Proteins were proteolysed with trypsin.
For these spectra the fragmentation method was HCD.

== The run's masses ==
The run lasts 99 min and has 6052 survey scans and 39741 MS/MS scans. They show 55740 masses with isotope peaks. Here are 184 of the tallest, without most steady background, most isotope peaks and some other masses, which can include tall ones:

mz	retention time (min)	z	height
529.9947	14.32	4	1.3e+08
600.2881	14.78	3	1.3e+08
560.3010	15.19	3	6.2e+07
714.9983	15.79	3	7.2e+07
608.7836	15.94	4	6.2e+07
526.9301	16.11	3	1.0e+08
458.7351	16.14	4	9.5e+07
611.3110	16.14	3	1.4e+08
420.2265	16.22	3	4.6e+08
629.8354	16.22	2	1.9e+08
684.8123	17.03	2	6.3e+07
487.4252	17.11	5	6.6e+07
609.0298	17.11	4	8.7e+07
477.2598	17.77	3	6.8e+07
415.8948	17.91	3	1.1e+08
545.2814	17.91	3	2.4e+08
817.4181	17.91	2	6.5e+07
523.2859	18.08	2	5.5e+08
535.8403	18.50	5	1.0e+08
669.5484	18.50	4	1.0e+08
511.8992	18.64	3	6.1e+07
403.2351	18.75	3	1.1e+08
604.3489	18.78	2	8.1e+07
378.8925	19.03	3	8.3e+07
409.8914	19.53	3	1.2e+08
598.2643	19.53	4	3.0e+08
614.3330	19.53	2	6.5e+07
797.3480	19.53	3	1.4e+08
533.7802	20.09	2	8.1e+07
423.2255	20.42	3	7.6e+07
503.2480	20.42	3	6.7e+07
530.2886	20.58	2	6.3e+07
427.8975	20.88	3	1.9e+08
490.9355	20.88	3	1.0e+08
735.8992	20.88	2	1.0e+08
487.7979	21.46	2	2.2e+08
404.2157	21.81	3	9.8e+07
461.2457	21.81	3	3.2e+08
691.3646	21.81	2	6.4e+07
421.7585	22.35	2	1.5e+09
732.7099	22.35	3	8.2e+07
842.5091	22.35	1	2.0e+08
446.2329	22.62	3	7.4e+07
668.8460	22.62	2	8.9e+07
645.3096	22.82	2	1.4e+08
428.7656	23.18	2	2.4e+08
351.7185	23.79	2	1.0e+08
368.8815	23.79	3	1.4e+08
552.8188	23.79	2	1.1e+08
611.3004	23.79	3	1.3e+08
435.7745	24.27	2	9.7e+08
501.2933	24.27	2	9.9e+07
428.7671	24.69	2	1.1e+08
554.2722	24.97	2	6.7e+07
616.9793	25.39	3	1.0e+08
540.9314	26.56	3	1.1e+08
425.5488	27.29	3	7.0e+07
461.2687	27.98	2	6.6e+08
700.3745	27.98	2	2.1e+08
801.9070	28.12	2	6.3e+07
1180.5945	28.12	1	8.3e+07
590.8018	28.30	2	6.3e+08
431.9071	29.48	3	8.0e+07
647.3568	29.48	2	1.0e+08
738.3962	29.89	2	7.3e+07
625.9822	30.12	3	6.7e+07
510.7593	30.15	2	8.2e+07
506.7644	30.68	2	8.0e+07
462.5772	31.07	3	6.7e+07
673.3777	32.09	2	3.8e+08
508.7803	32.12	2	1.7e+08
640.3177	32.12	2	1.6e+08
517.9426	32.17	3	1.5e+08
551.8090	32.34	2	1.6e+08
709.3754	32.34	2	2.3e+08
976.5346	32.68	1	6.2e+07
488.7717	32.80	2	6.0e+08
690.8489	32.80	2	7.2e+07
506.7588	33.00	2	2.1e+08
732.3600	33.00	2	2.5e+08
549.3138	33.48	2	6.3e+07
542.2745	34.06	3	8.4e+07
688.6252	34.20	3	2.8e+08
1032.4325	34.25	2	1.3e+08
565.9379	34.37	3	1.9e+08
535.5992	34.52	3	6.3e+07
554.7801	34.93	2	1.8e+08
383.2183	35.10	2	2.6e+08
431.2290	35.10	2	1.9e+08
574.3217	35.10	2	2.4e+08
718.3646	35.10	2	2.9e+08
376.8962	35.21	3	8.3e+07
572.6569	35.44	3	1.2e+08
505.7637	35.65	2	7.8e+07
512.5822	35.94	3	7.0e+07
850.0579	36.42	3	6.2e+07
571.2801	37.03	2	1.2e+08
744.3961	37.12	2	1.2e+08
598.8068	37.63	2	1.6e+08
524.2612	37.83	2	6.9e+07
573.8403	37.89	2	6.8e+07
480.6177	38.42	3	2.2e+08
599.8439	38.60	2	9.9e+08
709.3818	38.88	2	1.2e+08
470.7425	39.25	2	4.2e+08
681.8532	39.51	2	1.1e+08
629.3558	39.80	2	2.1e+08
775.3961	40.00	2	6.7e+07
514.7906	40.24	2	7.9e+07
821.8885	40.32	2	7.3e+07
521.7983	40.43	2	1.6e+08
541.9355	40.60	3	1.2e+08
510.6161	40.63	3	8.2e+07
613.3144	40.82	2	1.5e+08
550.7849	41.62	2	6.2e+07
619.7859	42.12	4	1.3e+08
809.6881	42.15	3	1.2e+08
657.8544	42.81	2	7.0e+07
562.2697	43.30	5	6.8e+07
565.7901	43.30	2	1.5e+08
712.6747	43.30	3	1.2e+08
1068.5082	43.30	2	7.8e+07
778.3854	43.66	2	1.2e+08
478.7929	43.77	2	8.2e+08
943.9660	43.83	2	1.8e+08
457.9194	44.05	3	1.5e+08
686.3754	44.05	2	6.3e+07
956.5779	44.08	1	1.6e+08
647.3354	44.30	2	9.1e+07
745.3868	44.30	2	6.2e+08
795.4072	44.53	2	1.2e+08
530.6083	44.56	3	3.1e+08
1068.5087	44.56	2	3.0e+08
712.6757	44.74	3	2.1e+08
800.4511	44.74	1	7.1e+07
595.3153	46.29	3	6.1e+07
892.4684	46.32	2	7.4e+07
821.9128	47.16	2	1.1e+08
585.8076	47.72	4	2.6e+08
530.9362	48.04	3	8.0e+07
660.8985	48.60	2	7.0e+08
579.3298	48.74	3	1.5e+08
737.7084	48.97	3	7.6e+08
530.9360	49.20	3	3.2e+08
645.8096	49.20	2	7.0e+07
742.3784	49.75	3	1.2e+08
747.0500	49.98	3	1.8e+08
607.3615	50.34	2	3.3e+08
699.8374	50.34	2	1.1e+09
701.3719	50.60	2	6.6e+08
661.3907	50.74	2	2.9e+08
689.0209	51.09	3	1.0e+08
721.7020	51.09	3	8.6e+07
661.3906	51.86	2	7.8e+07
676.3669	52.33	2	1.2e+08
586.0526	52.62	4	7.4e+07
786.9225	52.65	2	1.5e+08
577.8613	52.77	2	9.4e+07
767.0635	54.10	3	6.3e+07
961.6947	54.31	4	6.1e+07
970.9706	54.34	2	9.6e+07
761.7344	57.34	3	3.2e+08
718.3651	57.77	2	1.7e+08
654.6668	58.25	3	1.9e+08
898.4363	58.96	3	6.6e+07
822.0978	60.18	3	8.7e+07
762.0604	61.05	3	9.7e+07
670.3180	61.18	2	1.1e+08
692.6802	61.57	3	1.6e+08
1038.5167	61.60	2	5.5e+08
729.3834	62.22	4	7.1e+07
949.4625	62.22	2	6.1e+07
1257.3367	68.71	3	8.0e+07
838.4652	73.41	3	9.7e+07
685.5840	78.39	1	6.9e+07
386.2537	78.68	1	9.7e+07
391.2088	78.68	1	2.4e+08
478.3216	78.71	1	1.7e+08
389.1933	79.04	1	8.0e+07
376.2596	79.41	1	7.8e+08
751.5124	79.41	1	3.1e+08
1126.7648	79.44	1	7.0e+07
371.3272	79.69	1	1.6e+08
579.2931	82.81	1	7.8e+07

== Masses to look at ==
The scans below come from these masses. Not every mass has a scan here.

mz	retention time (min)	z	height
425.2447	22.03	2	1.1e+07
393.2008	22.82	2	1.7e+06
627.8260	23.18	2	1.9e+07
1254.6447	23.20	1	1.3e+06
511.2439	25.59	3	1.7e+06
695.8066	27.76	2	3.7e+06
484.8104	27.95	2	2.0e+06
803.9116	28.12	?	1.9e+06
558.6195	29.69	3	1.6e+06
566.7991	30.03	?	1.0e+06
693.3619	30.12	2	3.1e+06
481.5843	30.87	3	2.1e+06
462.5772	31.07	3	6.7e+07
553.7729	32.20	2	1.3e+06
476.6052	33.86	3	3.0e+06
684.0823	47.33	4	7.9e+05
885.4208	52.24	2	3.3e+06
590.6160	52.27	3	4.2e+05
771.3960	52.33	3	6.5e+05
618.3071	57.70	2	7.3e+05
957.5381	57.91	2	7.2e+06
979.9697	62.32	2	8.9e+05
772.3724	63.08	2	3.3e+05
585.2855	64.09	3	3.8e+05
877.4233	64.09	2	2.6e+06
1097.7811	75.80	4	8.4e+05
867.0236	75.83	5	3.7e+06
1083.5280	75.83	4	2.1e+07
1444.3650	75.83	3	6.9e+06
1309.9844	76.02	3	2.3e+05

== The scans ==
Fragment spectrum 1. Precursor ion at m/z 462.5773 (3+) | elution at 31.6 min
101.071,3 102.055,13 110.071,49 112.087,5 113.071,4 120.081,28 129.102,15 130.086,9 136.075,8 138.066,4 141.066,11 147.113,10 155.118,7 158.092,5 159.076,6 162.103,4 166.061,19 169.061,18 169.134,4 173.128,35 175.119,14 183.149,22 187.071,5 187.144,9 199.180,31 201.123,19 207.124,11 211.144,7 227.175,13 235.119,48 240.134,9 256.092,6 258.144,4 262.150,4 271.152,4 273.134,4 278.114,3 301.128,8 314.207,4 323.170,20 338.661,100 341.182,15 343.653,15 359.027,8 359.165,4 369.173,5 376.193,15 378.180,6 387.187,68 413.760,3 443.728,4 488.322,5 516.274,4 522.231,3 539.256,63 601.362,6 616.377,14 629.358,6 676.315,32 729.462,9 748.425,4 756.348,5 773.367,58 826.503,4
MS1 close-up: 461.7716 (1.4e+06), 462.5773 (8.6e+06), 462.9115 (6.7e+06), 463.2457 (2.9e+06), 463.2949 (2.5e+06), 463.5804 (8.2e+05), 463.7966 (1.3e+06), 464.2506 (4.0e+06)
Annotation: 102.055 a1, 110.071 H immonium, 112.087 R-NH3 immonium, 136.075 Y immonium, 158.092 y1-NH3, 159.076 a2, 169.061 b2-H2O, 173.128 internal-SL-CO, 175.119 y1, 183.149 internal-LP-CO, 187.071 b2, 199.180 internal-LL-CO, 201.123 internal-SL, 207.124 internal-PH-CO, 211.144 internal-LP, 227.175 internal-LL, 235.119 internal-PH, 240.134 internal-GSL-H2O, 256.092 b3-H2O, 258.144 internal-GSL, 262.150 y2, 273.134 internal-HY-CO, 278.114 internal-YN, 301.128 internal-HY, 314.207 internal-SLL, 338.661 y5^2, 359.165 y3-NH3, 369.173 b4-H2O, 376.193 y3, 378.180 y6-H2O^2, 387.187 b4, 443.728 y7^2, 522.231 y4-NH3, 539.256 y4, 676.315 y5, 756.348 y6-NH3, 773.367 y6
Peptide: EGSLLLPHYNSR
Match confidence: about even
Could also be: EGSILLPHYNSR (about even)

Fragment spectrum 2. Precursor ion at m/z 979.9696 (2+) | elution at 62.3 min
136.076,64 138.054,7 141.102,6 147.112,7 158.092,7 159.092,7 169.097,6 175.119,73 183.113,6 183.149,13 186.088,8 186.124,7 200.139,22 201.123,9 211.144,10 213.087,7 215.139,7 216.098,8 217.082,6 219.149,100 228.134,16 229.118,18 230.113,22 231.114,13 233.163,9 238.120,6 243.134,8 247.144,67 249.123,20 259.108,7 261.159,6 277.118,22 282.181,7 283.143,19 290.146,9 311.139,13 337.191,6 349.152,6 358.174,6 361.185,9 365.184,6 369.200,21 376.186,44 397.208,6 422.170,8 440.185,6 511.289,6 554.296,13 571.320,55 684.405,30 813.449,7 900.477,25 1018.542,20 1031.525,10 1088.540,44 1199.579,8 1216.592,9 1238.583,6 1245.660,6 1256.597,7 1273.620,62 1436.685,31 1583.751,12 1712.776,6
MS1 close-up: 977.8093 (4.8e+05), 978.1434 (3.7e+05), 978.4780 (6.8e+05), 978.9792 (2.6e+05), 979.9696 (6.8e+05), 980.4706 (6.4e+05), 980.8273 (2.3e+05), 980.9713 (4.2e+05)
Annotation: 136.076 Y immonium, 158.092 y1-NH3, 175.119 y1, 183.149 internal-LP-CO, 186.088 internal-GQ, 201.123 internal-VE-CO, 211.144 internal-LP, 215.139 internal-EL-CO, 217.082 internal-SE, 219.149 a2, 229.118 internal-VE, 243.134 internal-EL, 247.144 b2, 249.123 internal-EF-CO, 259.108 internal-EF-H2O, 277.118 internal-EF, 282.181 internal-PLA, 283.143 internal-FY-CO, 290.146 y2, 311.139 internal-FY, 349.152 internal-YGQ, 358.174 b3-H2O, 361.185 y3, 376.186 b3, 397.208 internal-PLAD, 422.170 internal-EFY-H2O, 440.185 internal-EFY, 554.296 y5-NH3, 571.320 y5, 684.405 y6, 813.449 y7, 900.477 y8, 1031.525 y9, 1088.540 y10, 1199.579 y11-NH3, 1216.592 y11, 1256.597 y12-NH3, 1273.620 y12, 1436.685 y13, 1583.751 y14
Peptide: FVEFYGQGMSELPLADR
Match confidence: almost certain
Could also be: none

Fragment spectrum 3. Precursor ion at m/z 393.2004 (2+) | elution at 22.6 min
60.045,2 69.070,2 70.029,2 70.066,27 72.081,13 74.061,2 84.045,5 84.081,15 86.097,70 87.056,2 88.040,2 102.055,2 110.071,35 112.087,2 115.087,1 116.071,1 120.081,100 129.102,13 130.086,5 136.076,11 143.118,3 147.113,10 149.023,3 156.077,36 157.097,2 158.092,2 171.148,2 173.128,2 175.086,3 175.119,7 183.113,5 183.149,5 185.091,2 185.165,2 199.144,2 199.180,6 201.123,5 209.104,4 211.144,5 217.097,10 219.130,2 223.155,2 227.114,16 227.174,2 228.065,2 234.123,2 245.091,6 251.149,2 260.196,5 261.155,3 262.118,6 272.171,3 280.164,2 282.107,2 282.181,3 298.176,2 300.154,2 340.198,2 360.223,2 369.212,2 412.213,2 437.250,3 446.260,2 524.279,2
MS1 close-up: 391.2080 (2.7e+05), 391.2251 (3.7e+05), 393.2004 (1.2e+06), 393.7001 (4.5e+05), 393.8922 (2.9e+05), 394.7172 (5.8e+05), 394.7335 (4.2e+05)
Annotation: 60.045 S immonium, 70.066 P immonium, 86.097 L/I immonium, 87.056 N immonium, 110.071 H immonium, 120.081 F immonium, 156.077 y1, 157.097 internal-SP-CO, 183.149 internal-PL-CO, 185.091 internal-SP, 209.104 y2-H2O, 211.144 internal-PL, 219.130 y4^2, 227.114 y2, 234.123 a2, 245.091 b2-NH3, 262.118 b2, 280.164 internal-SPL-H2O, 282.181 internal-PLA, 298.176 internal-SPL, 340.198 y3, 369.212 internal-SPLA, 437.250 y4, 524.279 y5
Peptide: FNSPLAH
Match confidence: highly likely
Could also be: none

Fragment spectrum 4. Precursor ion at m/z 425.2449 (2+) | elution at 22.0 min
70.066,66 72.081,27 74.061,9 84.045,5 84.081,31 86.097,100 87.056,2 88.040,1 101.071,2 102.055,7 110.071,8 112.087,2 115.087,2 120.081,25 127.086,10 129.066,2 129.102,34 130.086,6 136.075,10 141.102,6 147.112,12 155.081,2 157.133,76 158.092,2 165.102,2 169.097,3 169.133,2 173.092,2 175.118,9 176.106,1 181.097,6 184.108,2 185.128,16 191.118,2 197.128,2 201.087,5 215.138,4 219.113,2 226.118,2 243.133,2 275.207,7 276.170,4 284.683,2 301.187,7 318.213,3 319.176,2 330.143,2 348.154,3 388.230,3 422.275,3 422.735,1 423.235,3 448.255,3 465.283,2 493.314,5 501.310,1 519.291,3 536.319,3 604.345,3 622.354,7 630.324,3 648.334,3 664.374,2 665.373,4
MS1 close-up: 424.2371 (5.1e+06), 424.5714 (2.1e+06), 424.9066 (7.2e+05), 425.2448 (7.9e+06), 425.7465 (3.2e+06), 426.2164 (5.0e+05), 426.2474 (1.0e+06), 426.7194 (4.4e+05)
Annotation: 84.045 E-H2O immonium, 84.081 K-NH3 immonium, 86.097 L/I immonium, 102.055 E immonium, 120.081 F immonium, 129.102 y1-H2O, 130.086 y1-NH3, 147.112 y1, 157.133 a2, 173.092 internal-EA-CO, 185.128 b2, 191.118 internal-AF-CO, 201.087 internal-EA, 215.138 internal-LE-CO, 219.113 internal-AF, 243.133 internal-LE, 301.187 y2-NH3, 318.213 y2, 319.176 internal-FK[+43.0058], 330.143 internal-EAF-H2O, 348.154 internal-EAF, 448.255 y3-NH3, 465.283 y3, 519.291 y4-NH3, 536.319 y4, 648.334 y5-NH3
Peptide: ALEAFK[+43.0058]K
Match confidence: more likely than not
Could also be: AIEAFK[+43.0058]K (less likely)

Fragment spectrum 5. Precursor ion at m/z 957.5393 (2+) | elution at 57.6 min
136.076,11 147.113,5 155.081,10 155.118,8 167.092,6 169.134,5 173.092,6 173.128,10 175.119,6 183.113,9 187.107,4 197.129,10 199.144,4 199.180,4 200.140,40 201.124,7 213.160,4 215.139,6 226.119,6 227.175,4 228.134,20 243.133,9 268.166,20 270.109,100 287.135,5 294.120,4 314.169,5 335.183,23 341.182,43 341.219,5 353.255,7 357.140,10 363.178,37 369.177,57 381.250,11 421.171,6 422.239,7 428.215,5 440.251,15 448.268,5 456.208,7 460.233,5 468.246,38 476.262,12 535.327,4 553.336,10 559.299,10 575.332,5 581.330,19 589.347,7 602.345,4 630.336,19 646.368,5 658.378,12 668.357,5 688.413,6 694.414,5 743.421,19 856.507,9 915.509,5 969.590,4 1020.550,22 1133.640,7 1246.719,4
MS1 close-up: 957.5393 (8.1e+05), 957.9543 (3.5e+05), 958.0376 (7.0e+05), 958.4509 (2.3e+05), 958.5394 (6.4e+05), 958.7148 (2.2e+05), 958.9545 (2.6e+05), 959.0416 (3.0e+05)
Annotation: 173.128 a2, 183.113 b2-H2O, 201.124 b2, 658.378 y7, 668.357 b7, 1020.550 y11, 1133.640 y12, 1246.719 y13
Peptide: LSPGDVVIIPAGHPVAITAS
Match confidence: about even
Could also be: none

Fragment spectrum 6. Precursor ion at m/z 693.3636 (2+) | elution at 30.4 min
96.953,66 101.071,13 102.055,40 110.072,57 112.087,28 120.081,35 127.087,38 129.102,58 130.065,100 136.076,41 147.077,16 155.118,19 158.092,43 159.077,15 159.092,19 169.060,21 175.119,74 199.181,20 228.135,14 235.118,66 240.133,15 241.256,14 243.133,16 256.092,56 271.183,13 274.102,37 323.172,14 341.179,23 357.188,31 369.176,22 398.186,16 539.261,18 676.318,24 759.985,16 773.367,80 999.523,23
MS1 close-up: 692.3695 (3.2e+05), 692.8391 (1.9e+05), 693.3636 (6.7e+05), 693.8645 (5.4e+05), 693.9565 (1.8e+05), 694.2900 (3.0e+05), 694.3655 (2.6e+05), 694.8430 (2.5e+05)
Annotation: 102.055 a1, 110.072 H immonium, 112.087 R-NH3 immonium, 136.076 Y immonium, 158.092 y1-NH3, 159.077 a2, 169.060 b2-H2O, 175.119 y1, 235.118 internal-PH, 256.092 b3-H2O, 274.102 b3, 369.176 b4-H2O, 539.261 y4, 676.318 y5, 773.367 y6, 999.523 y8
Peptide: EGSLLLPHYNSR
Match confidence: about even
Could also be: EGSILLPHYNSR (about even)

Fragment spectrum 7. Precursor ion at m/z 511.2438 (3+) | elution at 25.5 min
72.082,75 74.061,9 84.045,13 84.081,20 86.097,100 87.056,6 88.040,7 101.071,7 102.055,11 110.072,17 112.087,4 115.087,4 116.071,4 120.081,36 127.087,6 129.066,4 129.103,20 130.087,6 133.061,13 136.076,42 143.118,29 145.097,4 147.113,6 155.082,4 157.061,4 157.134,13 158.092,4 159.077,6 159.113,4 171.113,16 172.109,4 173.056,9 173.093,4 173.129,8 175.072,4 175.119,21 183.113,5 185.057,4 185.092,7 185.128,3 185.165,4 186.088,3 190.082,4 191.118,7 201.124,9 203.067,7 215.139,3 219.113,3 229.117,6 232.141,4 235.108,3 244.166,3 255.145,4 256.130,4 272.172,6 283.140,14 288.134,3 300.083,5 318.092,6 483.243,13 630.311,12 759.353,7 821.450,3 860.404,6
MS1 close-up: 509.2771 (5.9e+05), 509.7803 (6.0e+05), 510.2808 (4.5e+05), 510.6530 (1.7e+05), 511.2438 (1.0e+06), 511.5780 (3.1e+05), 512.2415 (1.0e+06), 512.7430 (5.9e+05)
Annotation: 72.082 V immonium, 74.061 T immonium, 84.045 E-H2O immonium, 86.097 L/I immonium, 88.040 D immonium, 102.055 E immonium, 110.072 H immonium, 112.087 R-NH3 immonium, 120.081 F immonium, 143.118 a2, 145.097 internal-AT-CO, 155.082 internal-AT-H2O, 157.134 internal-AL-CO, 158.092 y1-NH3, 171.113 b2, 173.093 internal-AT, 175.072 internal-DS-CO, 175.119 y1, 185.057 internal-DS-H2O, 185.128 internal-AL, 201.124 internal-LD-CO, 203.067 internal-DS, 229.117 internal-LD, 232.141 y2, 300.083 internal-DSD-H2O, 318.092 internal-DSD, 483.243 y5, 630.311 y6, 759.353 y7, 860.404 y8
Peptide: VALDSDATEFGGHGR
Match confidence: almost certain
Could also be: none

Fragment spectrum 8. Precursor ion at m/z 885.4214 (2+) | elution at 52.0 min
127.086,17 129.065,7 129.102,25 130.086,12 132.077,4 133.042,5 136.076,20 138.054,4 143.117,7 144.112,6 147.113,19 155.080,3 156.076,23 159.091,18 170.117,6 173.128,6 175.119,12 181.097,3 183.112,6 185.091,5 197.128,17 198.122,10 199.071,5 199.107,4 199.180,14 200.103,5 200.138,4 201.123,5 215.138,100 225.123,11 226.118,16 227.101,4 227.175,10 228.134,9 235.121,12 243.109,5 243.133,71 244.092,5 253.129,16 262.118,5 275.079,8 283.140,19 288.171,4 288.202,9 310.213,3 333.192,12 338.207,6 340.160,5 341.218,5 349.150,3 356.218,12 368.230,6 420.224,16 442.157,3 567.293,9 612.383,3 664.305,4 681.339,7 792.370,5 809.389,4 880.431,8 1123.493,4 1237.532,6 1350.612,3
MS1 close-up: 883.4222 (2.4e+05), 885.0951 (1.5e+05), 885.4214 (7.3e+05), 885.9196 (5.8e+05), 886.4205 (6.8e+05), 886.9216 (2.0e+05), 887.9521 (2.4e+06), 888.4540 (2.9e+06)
Annotation: 129.102 y1-H2O, 130.086 y1-NH3, 133.042 C(cam) immonium, 147.113 y1, 159.091 W immonium, 199.180 internal-II-CO, 200.103 internal-AQ, 200.138 internal-LN-CO, 215.138 a2, 225.123 b2-H2O, 227.175 internal-II, 228.134 internal-LN, 243.109 internal-QN, 243.133 b2, 262.118 internal-NF, 275.079 internal-NC[+57.0215], 333.192 y2, 338.207 b3-H2O, 341.218 internal-ILN, 349.150 internal-NFS, 356.218 b3, 420.224 y3, 567.293 y4, 664.305 y5-NH3, 681.339 y5, 792.370 y6-NH3, 809.389 y6, 880.431 y7, 1123.493 y9-CH4SO, 1350.612 b11
Peptide: EIILNC[+57.0215]M[+15.9949]AQNFSWK
Match confidence: almost certain
Could also be: none

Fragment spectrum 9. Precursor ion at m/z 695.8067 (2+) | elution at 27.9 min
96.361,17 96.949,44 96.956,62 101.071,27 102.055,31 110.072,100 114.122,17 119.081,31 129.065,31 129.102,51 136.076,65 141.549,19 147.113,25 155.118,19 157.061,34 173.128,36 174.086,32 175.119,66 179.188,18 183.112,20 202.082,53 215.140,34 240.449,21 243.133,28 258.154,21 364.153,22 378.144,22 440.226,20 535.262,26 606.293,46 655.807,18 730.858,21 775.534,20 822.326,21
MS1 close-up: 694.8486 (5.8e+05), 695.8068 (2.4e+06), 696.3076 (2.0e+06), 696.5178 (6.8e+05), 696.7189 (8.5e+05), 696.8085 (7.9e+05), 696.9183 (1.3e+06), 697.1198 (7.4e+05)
Annotation: none
Peptide: unknown

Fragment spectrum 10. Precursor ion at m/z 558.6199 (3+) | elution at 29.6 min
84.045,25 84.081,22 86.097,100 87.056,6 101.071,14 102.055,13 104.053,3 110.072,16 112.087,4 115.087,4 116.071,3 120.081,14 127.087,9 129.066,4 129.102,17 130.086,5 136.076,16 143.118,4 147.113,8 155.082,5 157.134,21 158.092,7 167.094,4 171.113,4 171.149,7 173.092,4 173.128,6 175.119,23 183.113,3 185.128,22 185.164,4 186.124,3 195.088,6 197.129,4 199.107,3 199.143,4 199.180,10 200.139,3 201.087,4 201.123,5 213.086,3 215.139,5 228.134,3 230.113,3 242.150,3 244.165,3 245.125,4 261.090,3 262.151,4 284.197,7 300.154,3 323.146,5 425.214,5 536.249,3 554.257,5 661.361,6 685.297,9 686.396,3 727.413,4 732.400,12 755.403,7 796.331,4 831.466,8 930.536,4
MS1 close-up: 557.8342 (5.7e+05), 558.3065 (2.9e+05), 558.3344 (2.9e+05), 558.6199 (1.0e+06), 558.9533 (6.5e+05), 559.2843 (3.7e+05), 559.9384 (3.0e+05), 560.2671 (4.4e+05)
Annotation: 84.045 E-H2O immonium, 86.097 L/I immonium, 87.056 N immonium, 101.071 Q immonium, 102.055 E immonium, 104.053 M immonium, 110.072 H immonium, 112.087 R-NH3 immonium, 136.076 Y immonium, 158.092 y1-NH3, 175.119 y1, 199.180 a2, 245.125 y2-NH3, 262.151 y2, 284.197 b3, 323.146 internal-GHQ, 425.214 y3, 536.249 y4-H2O, 554.257 y4, 685.297 y5, 796.331 y6-NH3
Peptide: LIGHQVNVQMEYSR
Match confidence: highly likely
Could also be: none

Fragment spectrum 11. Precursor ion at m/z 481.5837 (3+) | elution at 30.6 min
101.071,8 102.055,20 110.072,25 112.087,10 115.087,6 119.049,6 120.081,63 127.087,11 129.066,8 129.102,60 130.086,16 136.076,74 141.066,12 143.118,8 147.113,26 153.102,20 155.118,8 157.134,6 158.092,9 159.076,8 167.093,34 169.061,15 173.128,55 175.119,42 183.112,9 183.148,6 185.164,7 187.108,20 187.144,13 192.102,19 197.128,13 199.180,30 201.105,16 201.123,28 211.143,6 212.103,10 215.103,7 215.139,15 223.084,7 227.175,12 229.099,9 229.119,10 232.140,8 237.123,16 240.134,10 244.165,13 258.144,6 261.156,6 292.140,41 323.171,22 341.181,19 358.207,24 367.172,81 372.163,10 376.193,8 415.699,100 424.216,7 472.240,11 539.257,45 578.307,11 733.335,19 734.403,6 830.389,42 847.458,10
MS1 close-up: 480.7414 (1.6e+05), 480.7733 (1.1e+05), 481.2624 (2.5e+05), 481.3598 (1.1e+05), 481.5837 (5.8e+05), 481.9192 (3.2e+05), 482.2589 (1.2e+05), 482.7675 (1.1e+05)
Annotation: 102.055 a1, 110.072 H immonium, 112.087 R-NH3 immonium, 136.076 Y immonium, 158.092 y1-NH3, 159.076 a2, 169.061 b2-H2O, 175.119 y1, 240.134 internal-GSL-H2O, 258.144 internal-GSL, 367.172 y5^2, 376.193 y3, 415.699 y6^2, 472.240 y7^2, 539.257 y4, 733.335 y5, 830.389 y6
Peptide: EGSLLLPH[+57.0215]YNSR
Match confidence: less likely
Could also be: EGSILLPH[+57.0215]YNSR (less likely)

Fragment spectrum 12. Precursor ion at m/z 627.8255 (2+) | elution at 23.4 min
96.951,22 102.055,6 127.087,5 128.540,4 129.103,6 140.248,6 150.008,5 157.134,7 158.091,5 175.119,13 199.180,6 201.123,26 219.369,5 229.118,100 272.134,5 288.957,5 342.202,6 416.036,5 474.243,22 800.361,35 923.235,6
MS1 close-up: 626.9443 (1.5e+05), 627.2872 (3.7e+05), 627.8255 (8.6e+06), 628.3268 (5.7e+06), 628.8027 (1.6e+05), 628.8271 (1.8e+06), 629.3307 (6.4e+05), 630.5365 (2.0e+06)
Annotation: 102.055 E immonium, 158.091 y1-NH3, 175.119 y1, 201.123 a2, 229.118 b2, 272.134 y2-NH3, 342.202 b3, 474.243 y4, 800.361 y7
Peptide: VEIIPNDQGNR
Match confidence: almost certain
Could also be: none

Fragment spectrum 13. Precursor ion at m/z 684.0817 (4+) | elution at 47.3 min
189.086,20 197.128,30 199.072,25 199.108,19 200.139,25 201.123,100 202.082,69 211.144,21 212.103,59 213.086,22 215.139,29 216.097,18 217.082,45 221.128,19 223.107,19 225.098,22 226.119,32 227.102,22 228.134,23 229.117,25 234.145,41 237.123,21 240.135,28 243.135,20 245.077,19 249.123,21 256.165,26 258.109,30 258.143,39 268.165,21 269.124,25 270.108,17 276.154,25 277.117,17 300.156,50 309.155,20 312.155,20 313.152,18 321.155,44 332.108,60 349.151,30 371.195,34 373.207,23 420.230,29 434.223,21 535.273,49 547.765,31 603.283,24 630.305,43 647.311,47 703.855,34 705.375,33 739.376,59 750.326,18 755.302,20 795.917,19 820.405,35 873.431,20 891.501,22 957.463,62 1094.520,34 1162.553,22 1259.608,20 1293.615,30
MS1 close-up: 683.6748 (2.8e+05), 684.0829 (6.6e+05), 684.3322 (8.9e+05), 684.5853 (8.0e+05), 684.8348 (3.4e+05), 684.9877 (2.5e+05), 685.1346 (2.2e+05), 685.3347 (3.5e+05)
Annotation: 202.082 b2, 256.165 internal-ALA, 258.109 internal-ADA, 258.143 y2-H2O, 269.124 internal-GPN, 276.154 y2, 300.156 internal-LAD, 313.152 internal-PNT, 371.195 internal-LADA, 434.223 y4, 535.273 y5, 547.765 y10^2, 603.283 y11-NH3^2, 647.311 y12^2, 703.855 y13^2, 705.375 y7, 739.376 y14^2, 755.302 b8-H2O, 795.917 y15^2, 820.405 y8, 957.463 y9, 1094.520 y10, 1293.615 y12
Peptide: NSGPNTDSLADALAIAQHHDAVTGTEK
Match confidence: highly likely
Could also be: none

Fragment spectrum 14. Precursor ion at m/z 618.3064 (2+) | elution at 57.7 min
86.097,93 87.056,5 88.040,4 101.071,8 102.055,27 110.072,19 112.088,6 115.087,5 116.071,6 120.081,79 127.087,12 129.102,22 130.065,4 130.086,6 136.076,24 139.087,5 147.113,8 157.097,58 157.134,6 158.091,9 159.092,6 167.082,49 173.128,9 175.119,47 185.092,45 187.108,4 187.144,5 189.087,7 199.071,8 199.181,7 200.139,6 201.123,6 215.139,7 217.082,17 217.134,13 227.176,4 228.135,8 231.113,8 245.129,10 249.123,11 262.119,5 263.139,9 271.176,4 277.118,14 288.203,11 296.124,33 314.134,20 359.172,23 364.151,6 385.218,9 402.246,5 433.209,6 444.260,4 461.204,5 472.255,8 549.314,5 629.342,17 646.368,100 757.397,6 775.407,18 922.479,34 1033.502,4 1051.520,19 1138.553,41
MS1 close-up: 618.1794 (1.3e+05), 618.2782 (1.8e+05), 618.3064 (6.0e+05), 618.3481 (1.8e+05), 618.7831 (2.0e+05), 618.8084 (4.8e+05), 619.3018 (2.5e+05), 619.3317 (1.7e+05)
Annotation: 86.097 L/I immonium, 87.056 N immonium, 102.055 E immonium, 112.088 R-NH3 immonium, 120.081 F immonium, 157.097 a2, 158.091 y1-NH3, 167.082 b2-H2O, 175.119 y1, 185.092 b2, 189.087 internal-SE-CO, 199.071 internal-SE-H2O, 200.139 internal-NL-CO, 217.082 internal-SE, 217.134 internal-PF-CO, 228.135 internal-NL, 245.129 internal-PF, 249.123 internal-EF-CO, 262.119 internal-FN, 271.176 y2-NH3, 277.118 internal-EF, 288.203 y2, 296.124 b3-H2O, 314.134 b3, 359.172 internal-PFN, 364.151 internal-SEF, 385.218 y3-NH3, 402.246 y3, 433.209 a4, 461.204 b4, 472.255 internal-PFNL, 549.314 y4, 629.342 y5-NH3, 646.368 y5, 757.397 y6-H2O, 775.407 y6, 922.479 y7, 1033.502 y8-H2O, 1051.520 y8, 1138.553 y9
Peptide: PSEFEPFNLR
Match confidence: almost certain
Could also be: none

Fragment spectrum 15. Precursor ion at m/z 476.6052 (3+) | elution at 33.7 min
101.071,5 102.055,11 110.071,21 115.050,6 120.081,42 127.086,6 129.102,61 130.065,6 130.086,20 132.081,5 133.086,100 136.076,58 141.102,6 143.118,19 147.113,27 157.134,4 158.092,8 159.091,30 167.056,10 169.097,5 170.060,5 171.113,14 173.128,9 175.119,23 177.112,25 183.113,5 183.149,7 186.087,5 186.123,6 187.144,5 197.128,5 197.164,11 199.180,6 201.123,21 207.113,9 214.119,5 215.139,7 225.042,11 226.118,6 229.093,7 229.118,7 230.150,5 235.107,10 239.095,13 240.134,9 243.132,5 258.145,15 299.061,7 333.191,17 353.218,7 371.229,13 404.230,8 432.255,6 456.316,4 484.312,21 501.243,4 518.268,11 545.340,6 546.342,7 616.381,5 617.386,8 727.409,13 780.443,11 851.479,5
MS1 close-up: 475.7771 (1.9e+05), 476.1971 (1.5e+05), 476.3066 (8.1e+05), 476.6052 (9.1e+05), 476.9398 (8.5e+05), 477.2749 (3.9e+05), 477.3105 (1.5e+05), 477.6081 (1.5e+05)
Annotation: 102.055 E immonium, 129.102 y1-H2O, 130.086 y1-NH3, 147.113 y1, 159.091 W immonium, 177.112 b3-H2O^2, 214.119 internal-VGG, 229.093 internal-GGN, 230.150 a2, 240.134 b2-H2O, 258.145 b2, 333.191 y2, 353.218 b3-H2O, 371.229 b3, 404.230 y3, 456.316 a4, 484.312 b4, 501.243 y4-NH3, 518.268 y4
Peptide: KELLVGGNVNAWK
Match confidence: almost certain
Could also be: none

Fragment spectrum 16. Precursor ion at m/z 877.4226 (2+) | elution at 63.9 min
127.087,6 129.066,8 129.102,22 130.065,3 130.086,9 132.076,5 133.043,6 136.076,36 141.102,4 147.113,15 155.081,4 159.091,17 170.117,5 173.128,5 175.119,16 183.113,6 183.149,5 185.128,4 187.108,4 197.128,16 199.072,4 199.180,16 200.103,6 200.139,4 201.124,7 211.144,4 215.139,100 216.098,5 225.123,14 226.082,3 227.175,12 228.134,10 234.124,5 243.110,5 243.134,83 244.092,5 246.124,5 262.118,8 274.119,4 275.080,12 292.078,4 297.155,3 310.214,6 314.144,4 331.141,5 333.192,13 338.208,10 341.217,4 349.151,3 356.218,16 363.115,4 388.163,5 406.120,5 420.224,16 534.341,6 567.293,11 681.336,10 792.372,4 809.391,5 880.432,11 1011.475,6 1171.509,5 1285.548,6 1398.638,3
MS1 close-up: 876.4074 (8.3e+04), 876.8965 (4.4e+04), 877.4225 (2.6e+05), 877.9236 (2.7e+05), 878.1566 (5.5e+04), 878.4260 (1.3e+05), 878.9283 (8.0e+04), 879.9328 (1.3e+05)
Against scan 8, the neutral mass is about 16.00 Da lighter. The peaks in common include that scan's b3, y1, y2, y3, y4, y5, y6 and y7.
Annotation: 129.102 y1-H2O, 130.086 y1-NH3, 133.043 C(cam) immonium, 147.113 y1, 159.091 W immonium, 199.180 internal-II-CO, 200.103 internal-AQ, 200.139 internal-LN-CO, 215.139 a2, 225.123 b2-H2O, 227.175 internal-II, 228.134 internal-LN, 234.124 internal-NF-CO, 243.110 internal-QN, 243.134 b2, 246.124 internal-SW-CO, 262.118 internal-NF, 274.119 internal-SW, 275.080 internal-NC[+57.0215], 292.078 internal-C[+57.0215]M, 314.144 internal-AQN, 331.141 internal-NFS-H2O, 333.192 y2, 338.208 b3-H2O, 341.217 internal-ILN, 349.151 internal-NFS, 356.218 b3, 363.115 internal-C[+57.0215]MA, 388.163 internal-LNC[+57.0215], 406.120 internal-NC[+57.0215]M, 420.224 y3, 567.293 y4, 681.336 y5, 792.372 y6-NH3, 809.391 y6, 880.432 y7, 1011.475 y8, 1171.509 y9, 1285.548 y10, 1398.638 y11
Peptide: EIILNC[+57.0215]MAQNFSWK
Match confidence: almost certain
Could also be: none

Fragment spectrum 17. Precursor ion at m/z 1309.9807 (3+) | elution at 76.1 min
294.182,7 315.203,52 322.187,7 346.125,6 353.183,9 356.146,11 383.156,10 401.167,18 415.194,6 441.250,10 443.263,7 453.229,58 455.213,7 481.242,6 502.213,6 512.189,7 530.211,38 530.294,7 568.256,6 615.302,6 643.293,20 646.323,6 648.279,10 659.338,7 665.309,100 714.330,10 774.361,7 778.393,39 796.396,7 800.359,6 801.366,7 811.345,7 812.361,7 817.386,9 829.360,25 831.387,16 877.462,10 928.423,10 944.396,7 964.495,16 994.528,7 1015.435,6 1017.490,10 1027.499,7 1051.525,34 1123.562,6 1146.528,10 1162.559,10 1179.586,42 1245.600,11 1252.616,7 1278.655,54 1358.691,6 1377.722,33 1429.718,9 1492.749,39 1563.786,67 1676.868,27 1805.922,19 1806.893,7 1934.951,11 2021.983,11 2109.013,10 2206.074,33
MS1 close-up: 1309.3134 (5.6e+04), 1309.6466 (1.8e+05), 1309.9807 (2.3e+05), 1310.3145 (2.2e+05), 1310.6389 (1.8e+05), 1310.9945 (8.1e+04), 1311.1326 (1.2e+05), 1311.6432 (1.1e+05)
Annotation: 315.203 y3, 353.183 b3-H2O, 443.263 y5, 481.242 b4-H2O, 530.294 y6, 646.323 b5, 659.338 y7, 774.361 y8, 800.359 b7-NH3, 801.366 b7-NH3 isotope, 817.386 b7, 831.387 y9, 1017.490 y11, 1146.528 y12, 1245.600 y13, 1358.691 y14, 1429.718 y15
Peptide: EIQQFGNPPVFPEEVVEELESVAIVESVGDESGAPAK isolated at M+2
Match confidence: highly likely
Could also be: none

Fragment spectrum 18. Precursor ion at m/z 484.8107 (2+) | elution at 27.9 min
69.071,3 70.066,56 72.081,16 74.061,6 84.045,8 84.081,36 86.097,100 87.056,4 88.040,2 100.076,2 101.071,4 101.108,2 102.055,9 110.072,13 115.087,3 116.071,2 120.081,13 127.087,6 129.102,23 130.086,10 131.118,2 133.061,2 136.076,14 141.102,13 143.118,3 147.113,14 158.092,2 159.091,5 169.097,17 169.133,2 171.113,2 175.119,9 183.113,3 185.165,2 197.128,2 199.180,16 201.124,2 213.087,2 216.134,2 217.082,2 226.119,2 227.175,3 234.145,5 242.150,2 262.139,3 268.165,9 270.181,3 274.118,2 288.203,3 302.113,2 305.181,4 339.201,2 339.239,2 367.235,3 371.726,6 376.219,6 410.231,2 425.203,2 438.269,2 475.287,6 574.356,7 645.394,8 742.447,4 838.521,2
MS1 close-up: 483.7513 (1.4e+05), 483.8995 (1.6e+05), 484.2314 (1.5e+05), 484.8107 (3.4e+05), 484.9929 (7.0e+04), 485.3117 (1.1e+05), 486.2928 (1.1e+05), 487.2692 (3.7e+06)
Annotation: 70.066 P immonium, 72.081 V immonium, 84.081 K-NH3 immonium, 86.097 L/I immonium, 101.108 K immonium, 129.102 y1-H2O, 130.086 y1-NH3, 141.102 internal-PA-CO, 143.118 internal-AV-CO, 147.113 y1, 169.097 internal-PA, 171.113 internal-AV, 199.180 a2, 216.134 y2-H2O, 227.175 b2, 234.145 y2, 242.150 internal-VAA, 268.165 internal-PAV, 270.181 internal-AVV, 305.181 y3, 367.235 internal-PAVV, 371.726 y8^2, 376.219 y4, 438.269 internal-PAVVA, 475.287 y5, 574.356 y6, 645.394 y7, 742.447 y8
Peptide: LLPAVVAASK
Match confidence: almost certain
Could also be: none

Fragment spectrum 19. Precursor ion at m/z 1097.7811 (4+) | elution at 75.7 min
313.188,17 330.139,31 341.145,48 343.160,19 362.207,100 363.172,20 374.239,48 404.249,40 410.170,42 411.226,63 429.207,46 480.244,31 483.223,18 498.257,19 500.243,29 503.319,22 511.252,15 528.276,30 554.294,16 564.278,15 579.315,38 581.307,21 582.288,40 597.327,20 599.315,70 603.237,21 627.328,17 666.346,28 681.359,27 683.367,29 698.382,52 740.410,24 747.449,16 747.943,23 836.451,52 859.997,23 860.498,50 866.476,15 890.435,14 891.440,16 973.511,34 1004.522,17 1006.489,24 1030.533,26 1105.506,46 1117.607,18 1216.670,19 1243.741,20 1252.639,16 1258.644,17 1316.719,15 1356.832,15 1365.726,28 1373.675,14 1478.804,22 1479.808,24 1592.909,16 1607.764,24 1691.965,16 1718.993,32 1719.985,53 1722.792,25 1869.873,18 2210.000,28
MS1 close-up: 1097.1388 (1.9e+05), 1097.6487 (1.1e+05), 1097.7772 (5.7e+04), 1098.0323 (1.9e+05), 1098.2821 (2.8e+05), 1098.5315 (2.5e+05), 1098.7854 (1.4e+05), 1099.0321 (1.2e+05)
Annotation: 313.188 internal-NVV, 330.139 internal-SQN, 341.145 internal-PNE, 343.160 internal-DLN, 374.239 y4, 410.170 internal-FFD, 411.226 internal-PALE, 429.207 internal-VSQN, 483.223 b5-NH3, 498.257 internal-PALES, 500.243 b5, 581.307 b6-H2O, 582.288 b6-NH3, 597.327 internal-PALESV, 599.315 b6, 603.237 internal-PNEFD, 666.346 y6, 681.359 b7-NH3, 698.382 b7, 836.451 y8, 866.476 b9, 1030.533 y9, 1105.506 y19^2, 1258.644 y11, 1373.675 y12, 1607.764 y14, 1722.792 y15, 1869.873 y16, 2210.000 y19
Peptide: AVSQNVVPALESVFFDLNFTPNEFDSFDEVH[+57.0215]GLYEGGIK
Match confidence: less likely
Could also be: AVSQNVVPALESVFFDLNFTPNEFDSFDE[+57.0215]VHGLYEGGIK (less likely)

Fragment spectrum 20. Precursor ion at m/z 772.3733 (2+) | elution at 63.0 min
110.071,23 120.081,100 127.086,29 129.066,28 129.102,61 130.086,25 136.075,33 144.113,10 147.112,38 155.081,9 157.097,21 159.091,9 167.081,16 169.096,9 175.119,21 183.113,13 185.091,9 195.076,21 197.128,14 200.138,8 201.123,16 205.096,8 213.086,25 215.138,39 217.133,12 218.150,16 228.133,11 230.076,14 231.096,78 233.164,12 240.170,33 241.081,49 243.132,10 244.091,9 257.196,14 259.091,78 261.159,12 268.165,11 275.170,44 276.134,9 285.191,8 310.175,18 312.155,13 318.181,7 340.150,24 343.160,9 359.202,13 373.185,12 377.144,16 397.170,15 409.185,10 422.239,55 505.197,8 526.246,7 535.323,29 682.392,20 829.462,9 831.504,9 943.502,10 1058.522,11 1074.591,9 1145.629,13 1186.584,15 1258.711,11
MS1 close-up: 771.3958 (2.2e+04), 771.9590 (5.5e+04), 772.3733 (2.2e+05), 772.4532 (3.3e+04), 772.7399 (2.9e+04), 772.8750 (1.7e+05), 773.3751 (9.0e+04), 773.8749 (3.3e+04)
Annotation: 120.081 F immonium, 129.066 internal-GA, 129.102 y1-H2O, 130.086 y1-NH3, 147.112 y1, 157.097 internal-VG, 200.138 y2-H2O, 201.123 y2-NH3, 205.096 internal-FG, 218.150 y2, 228.133 internal-VGA, 230.076 internal-DN, 231.096 a2, 233.164 internal-FL-CO, 241.081 b2-H2O, 244.091 internal-GAD, 259.091 b2, 261.159 internal-FL, 275.170 y3, 276.134 internal-FGA, 318.181 internal-LFG, 340.150 b3-H2O, 343.160 internal-VGAD, 377.144 internal-DNF, 397.170 b4-H2O, 409.185 internal-NFF, 422.239 y4, 535.323 y5, 682.392 y6, 829.462 y7, 943.502 y8, 1058.522 y9, 1186.584 y11
Peptide: EEVGADNFFLFGAK
Match confidence: almost certain
Could also be: none

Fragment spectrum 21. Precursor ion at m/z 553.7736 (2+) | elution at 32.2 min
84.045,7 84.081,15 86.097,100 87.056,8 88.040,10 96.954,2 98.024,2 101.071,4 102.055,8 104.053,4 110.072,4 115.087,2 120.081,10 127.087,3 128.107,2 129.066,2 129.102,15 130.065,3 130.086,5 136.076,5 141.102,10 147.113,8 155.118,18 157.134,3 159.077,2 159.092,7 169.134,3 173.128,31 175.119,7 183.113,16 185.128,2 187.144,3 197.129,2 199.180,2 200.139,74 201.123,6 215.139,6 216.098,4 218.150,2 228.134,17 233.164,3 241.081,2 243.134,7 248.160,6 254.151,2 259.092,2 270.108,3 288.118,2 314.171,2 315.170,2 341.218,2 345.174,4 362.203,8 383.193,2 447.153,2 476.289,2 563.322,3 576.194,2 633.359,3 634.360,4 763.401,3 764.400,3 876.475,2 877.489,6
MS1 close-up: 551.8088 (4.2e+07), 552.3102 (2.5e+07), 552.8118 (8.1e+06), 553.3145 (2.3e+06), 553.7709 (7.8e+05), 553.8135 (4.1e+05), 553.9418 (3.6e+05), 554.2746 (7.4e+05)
Annotation: none
Peptide: unassigned

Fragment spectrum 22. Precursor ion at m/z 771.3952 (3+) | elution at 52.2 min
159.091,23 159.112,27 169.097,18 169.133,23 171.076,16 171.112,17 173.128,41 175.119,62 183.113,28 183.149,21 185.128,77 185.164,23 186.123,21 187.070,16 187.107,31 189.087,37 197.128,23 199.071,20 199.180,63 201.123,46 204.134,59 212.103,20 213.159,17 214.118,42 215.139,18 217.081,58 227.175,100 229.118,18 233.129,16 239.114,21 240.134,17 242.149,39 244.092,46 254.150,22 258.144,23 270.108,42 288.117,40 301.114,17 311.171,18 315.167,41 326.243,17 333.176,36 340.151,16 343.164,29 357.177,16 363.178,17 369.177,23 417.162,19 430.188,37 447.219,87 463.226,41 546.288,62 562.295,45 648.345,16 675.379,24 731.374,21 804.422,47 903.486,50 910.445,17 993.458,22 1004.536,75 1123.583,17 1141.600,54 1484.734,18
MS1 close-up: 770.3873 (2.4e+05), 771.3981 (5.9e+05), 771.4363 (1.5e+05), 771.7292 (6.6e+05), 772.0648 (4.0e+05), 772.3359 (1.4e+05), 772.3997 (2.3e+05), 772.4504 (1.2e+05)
Annotation: 175.119 y1, 185.128 b2, 240.134 internal-GLS-H2O, 242.149 internal-AGL, 254.150 b3-H2O, 258.144 internal-GLS, 270.108 internal-SEA-H2O, 288.117 internal-SEA, 417.162 internal-SVDD, 463.226 y5, 562.295 y6, 675.379 y7, 804.422 y8, 903.486 y9, 1004.536 y10, 1123.583 y11-H2O, 1141.600 y11, 1484.734 y14
Peptide: ALSEAGLSVDDIHTVEIVGSGSR
Match confidence: highly likely
Could also be: none

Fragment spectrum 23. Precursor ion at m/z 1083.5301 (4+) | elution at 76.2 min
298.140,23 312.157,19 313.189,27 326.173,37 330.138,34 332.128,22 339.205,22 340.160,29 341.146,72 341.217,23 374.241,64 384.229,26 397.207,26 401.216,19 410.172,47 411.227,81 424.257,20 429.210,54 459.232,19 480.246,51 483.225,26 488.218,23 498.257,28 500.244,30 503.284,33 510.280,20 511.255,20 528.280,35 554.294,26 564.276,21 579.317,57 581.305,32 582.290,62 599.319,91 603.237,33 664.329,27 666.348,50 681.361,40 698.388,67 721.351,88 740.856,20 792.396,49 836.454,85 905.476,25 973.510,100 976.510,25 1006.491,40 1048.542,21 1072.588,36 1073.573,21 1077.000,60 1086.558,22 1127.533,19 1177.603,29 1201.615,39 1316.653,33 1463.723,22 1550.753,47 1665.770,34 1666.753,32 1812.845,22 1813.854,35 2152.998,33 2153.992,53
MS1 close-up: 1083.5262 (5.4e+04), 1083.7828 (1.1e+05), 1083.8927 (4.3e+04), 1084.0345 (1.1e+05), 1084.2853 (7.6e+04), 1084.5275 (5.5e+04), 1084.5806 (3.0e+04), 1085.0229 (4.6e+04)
Annotation: 313.189 internal-NVV, 341.146 internal-PNE, 374.241 y4, 401.216 y11^3, 410.172 internal-FFD, 411.227 internal-PALE, 429.210 internal-VSQN, 483.225 b5-NH3, 488.218 internal-PNEF, 498.257 internal-PALES, 500.244 b5, 503.284 y5, 528.280 y10-NH3^2, 581.305 b6-H2O, 582.290 b6-NH3, 599.319 b6, 666.348 y6, 681.361 b7-NH3, 698.388 b7, 836.454 y8, 973.510 y9, 1072.588 y10, 1077.000 y19^2, 1127.533 y20^2, 1177.603 b12-H2O, 1201.615 y11, 1316.653 y12, 1463.723 y13, 1550.753 y14, 1665.770 y15, 1812.845 y16, 1813.854 y16 isotope, 2152.998 y19, 2153.992 y19 isotope
Peptide: AVSQNVVPALESVFFDLNFTPNEFDSFDEVHGLYEGGIK
Match confidence: highly likely
Could also be: none

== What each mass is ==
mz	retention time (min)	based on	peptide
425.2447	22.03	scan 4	ALEAFK[+43.0058]K (uncertain)
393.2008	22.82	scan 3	FNSPLAH
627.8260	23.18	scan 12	VEIIPNDQGNR
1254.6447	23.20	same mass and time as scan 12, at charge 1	VEIIPNDQGNR
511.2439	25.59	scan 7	VALDSDATEFGGHGR
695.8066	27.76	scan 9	unlabelled
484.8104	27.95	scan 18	LLPAVVAASK
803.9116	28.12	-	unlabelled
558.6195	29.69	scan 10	LIGHQVNVQMEYSR
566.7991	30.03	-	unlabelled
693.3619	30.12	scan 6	EGSLLLPHYNSR (I or L uncertain)
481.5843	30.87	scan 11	EGSLLLPH[+57.0215]YNSR (only a guess)
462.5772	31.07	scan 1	EGSLLLPHYNSR (I or L uncertain)
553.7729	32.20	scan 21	unlabelled
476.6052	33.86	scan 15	KELLVGGNVNAWK
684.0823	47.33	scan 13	NSGPNTDSLADALAIAQHHDAVTGTEK
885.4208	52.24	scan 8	EIILNC[+57.0215]M[+15.9949]AQNFSWK
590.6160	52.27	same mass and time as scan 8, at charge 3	EIILNC[+57.0215]M[+15.9949]AQNFSWK
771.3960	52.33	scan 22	ALSEAGLSVDDIHTVEIVGSGSR
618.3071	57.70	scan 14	PSEFEPFNLR
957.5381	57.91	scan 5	LSPGDVVIIPAGHPVAITAS (uncertain)
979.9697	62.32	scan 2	FVEFYGQGMSELPLADR
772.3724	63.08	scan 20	EEVGADNFFLFGAK
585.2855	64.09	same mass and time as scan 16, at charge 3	EIILNC[+57.0215]MAQNFSWK
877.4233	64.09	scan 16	EIILNC[+57.0215]MAQNFSWK
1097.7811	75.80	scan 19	AVSQNVVPALESVFFDLNFTPNEFDSFDEVH[+57.0215]GLYEGGIK (only a guess)
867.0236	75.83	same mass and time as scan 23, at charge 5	AVSQNVVPALESVFFDLNFTPNEFDSFDEVHGLYEGGIK
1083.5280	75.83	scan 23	AVSQNVVPALESVFFDLNFTPNEFDSFDEVHGLYEGGIK
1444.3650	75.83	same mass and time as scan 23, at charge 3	AVSQNVVPALESVFFDLNFTPNEFDSFDEVHGLYEGGIK
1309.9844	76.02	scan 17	EIQQFGNPPVFPEEVVEELESVAIVESVGDESGAPAK isolated at M+2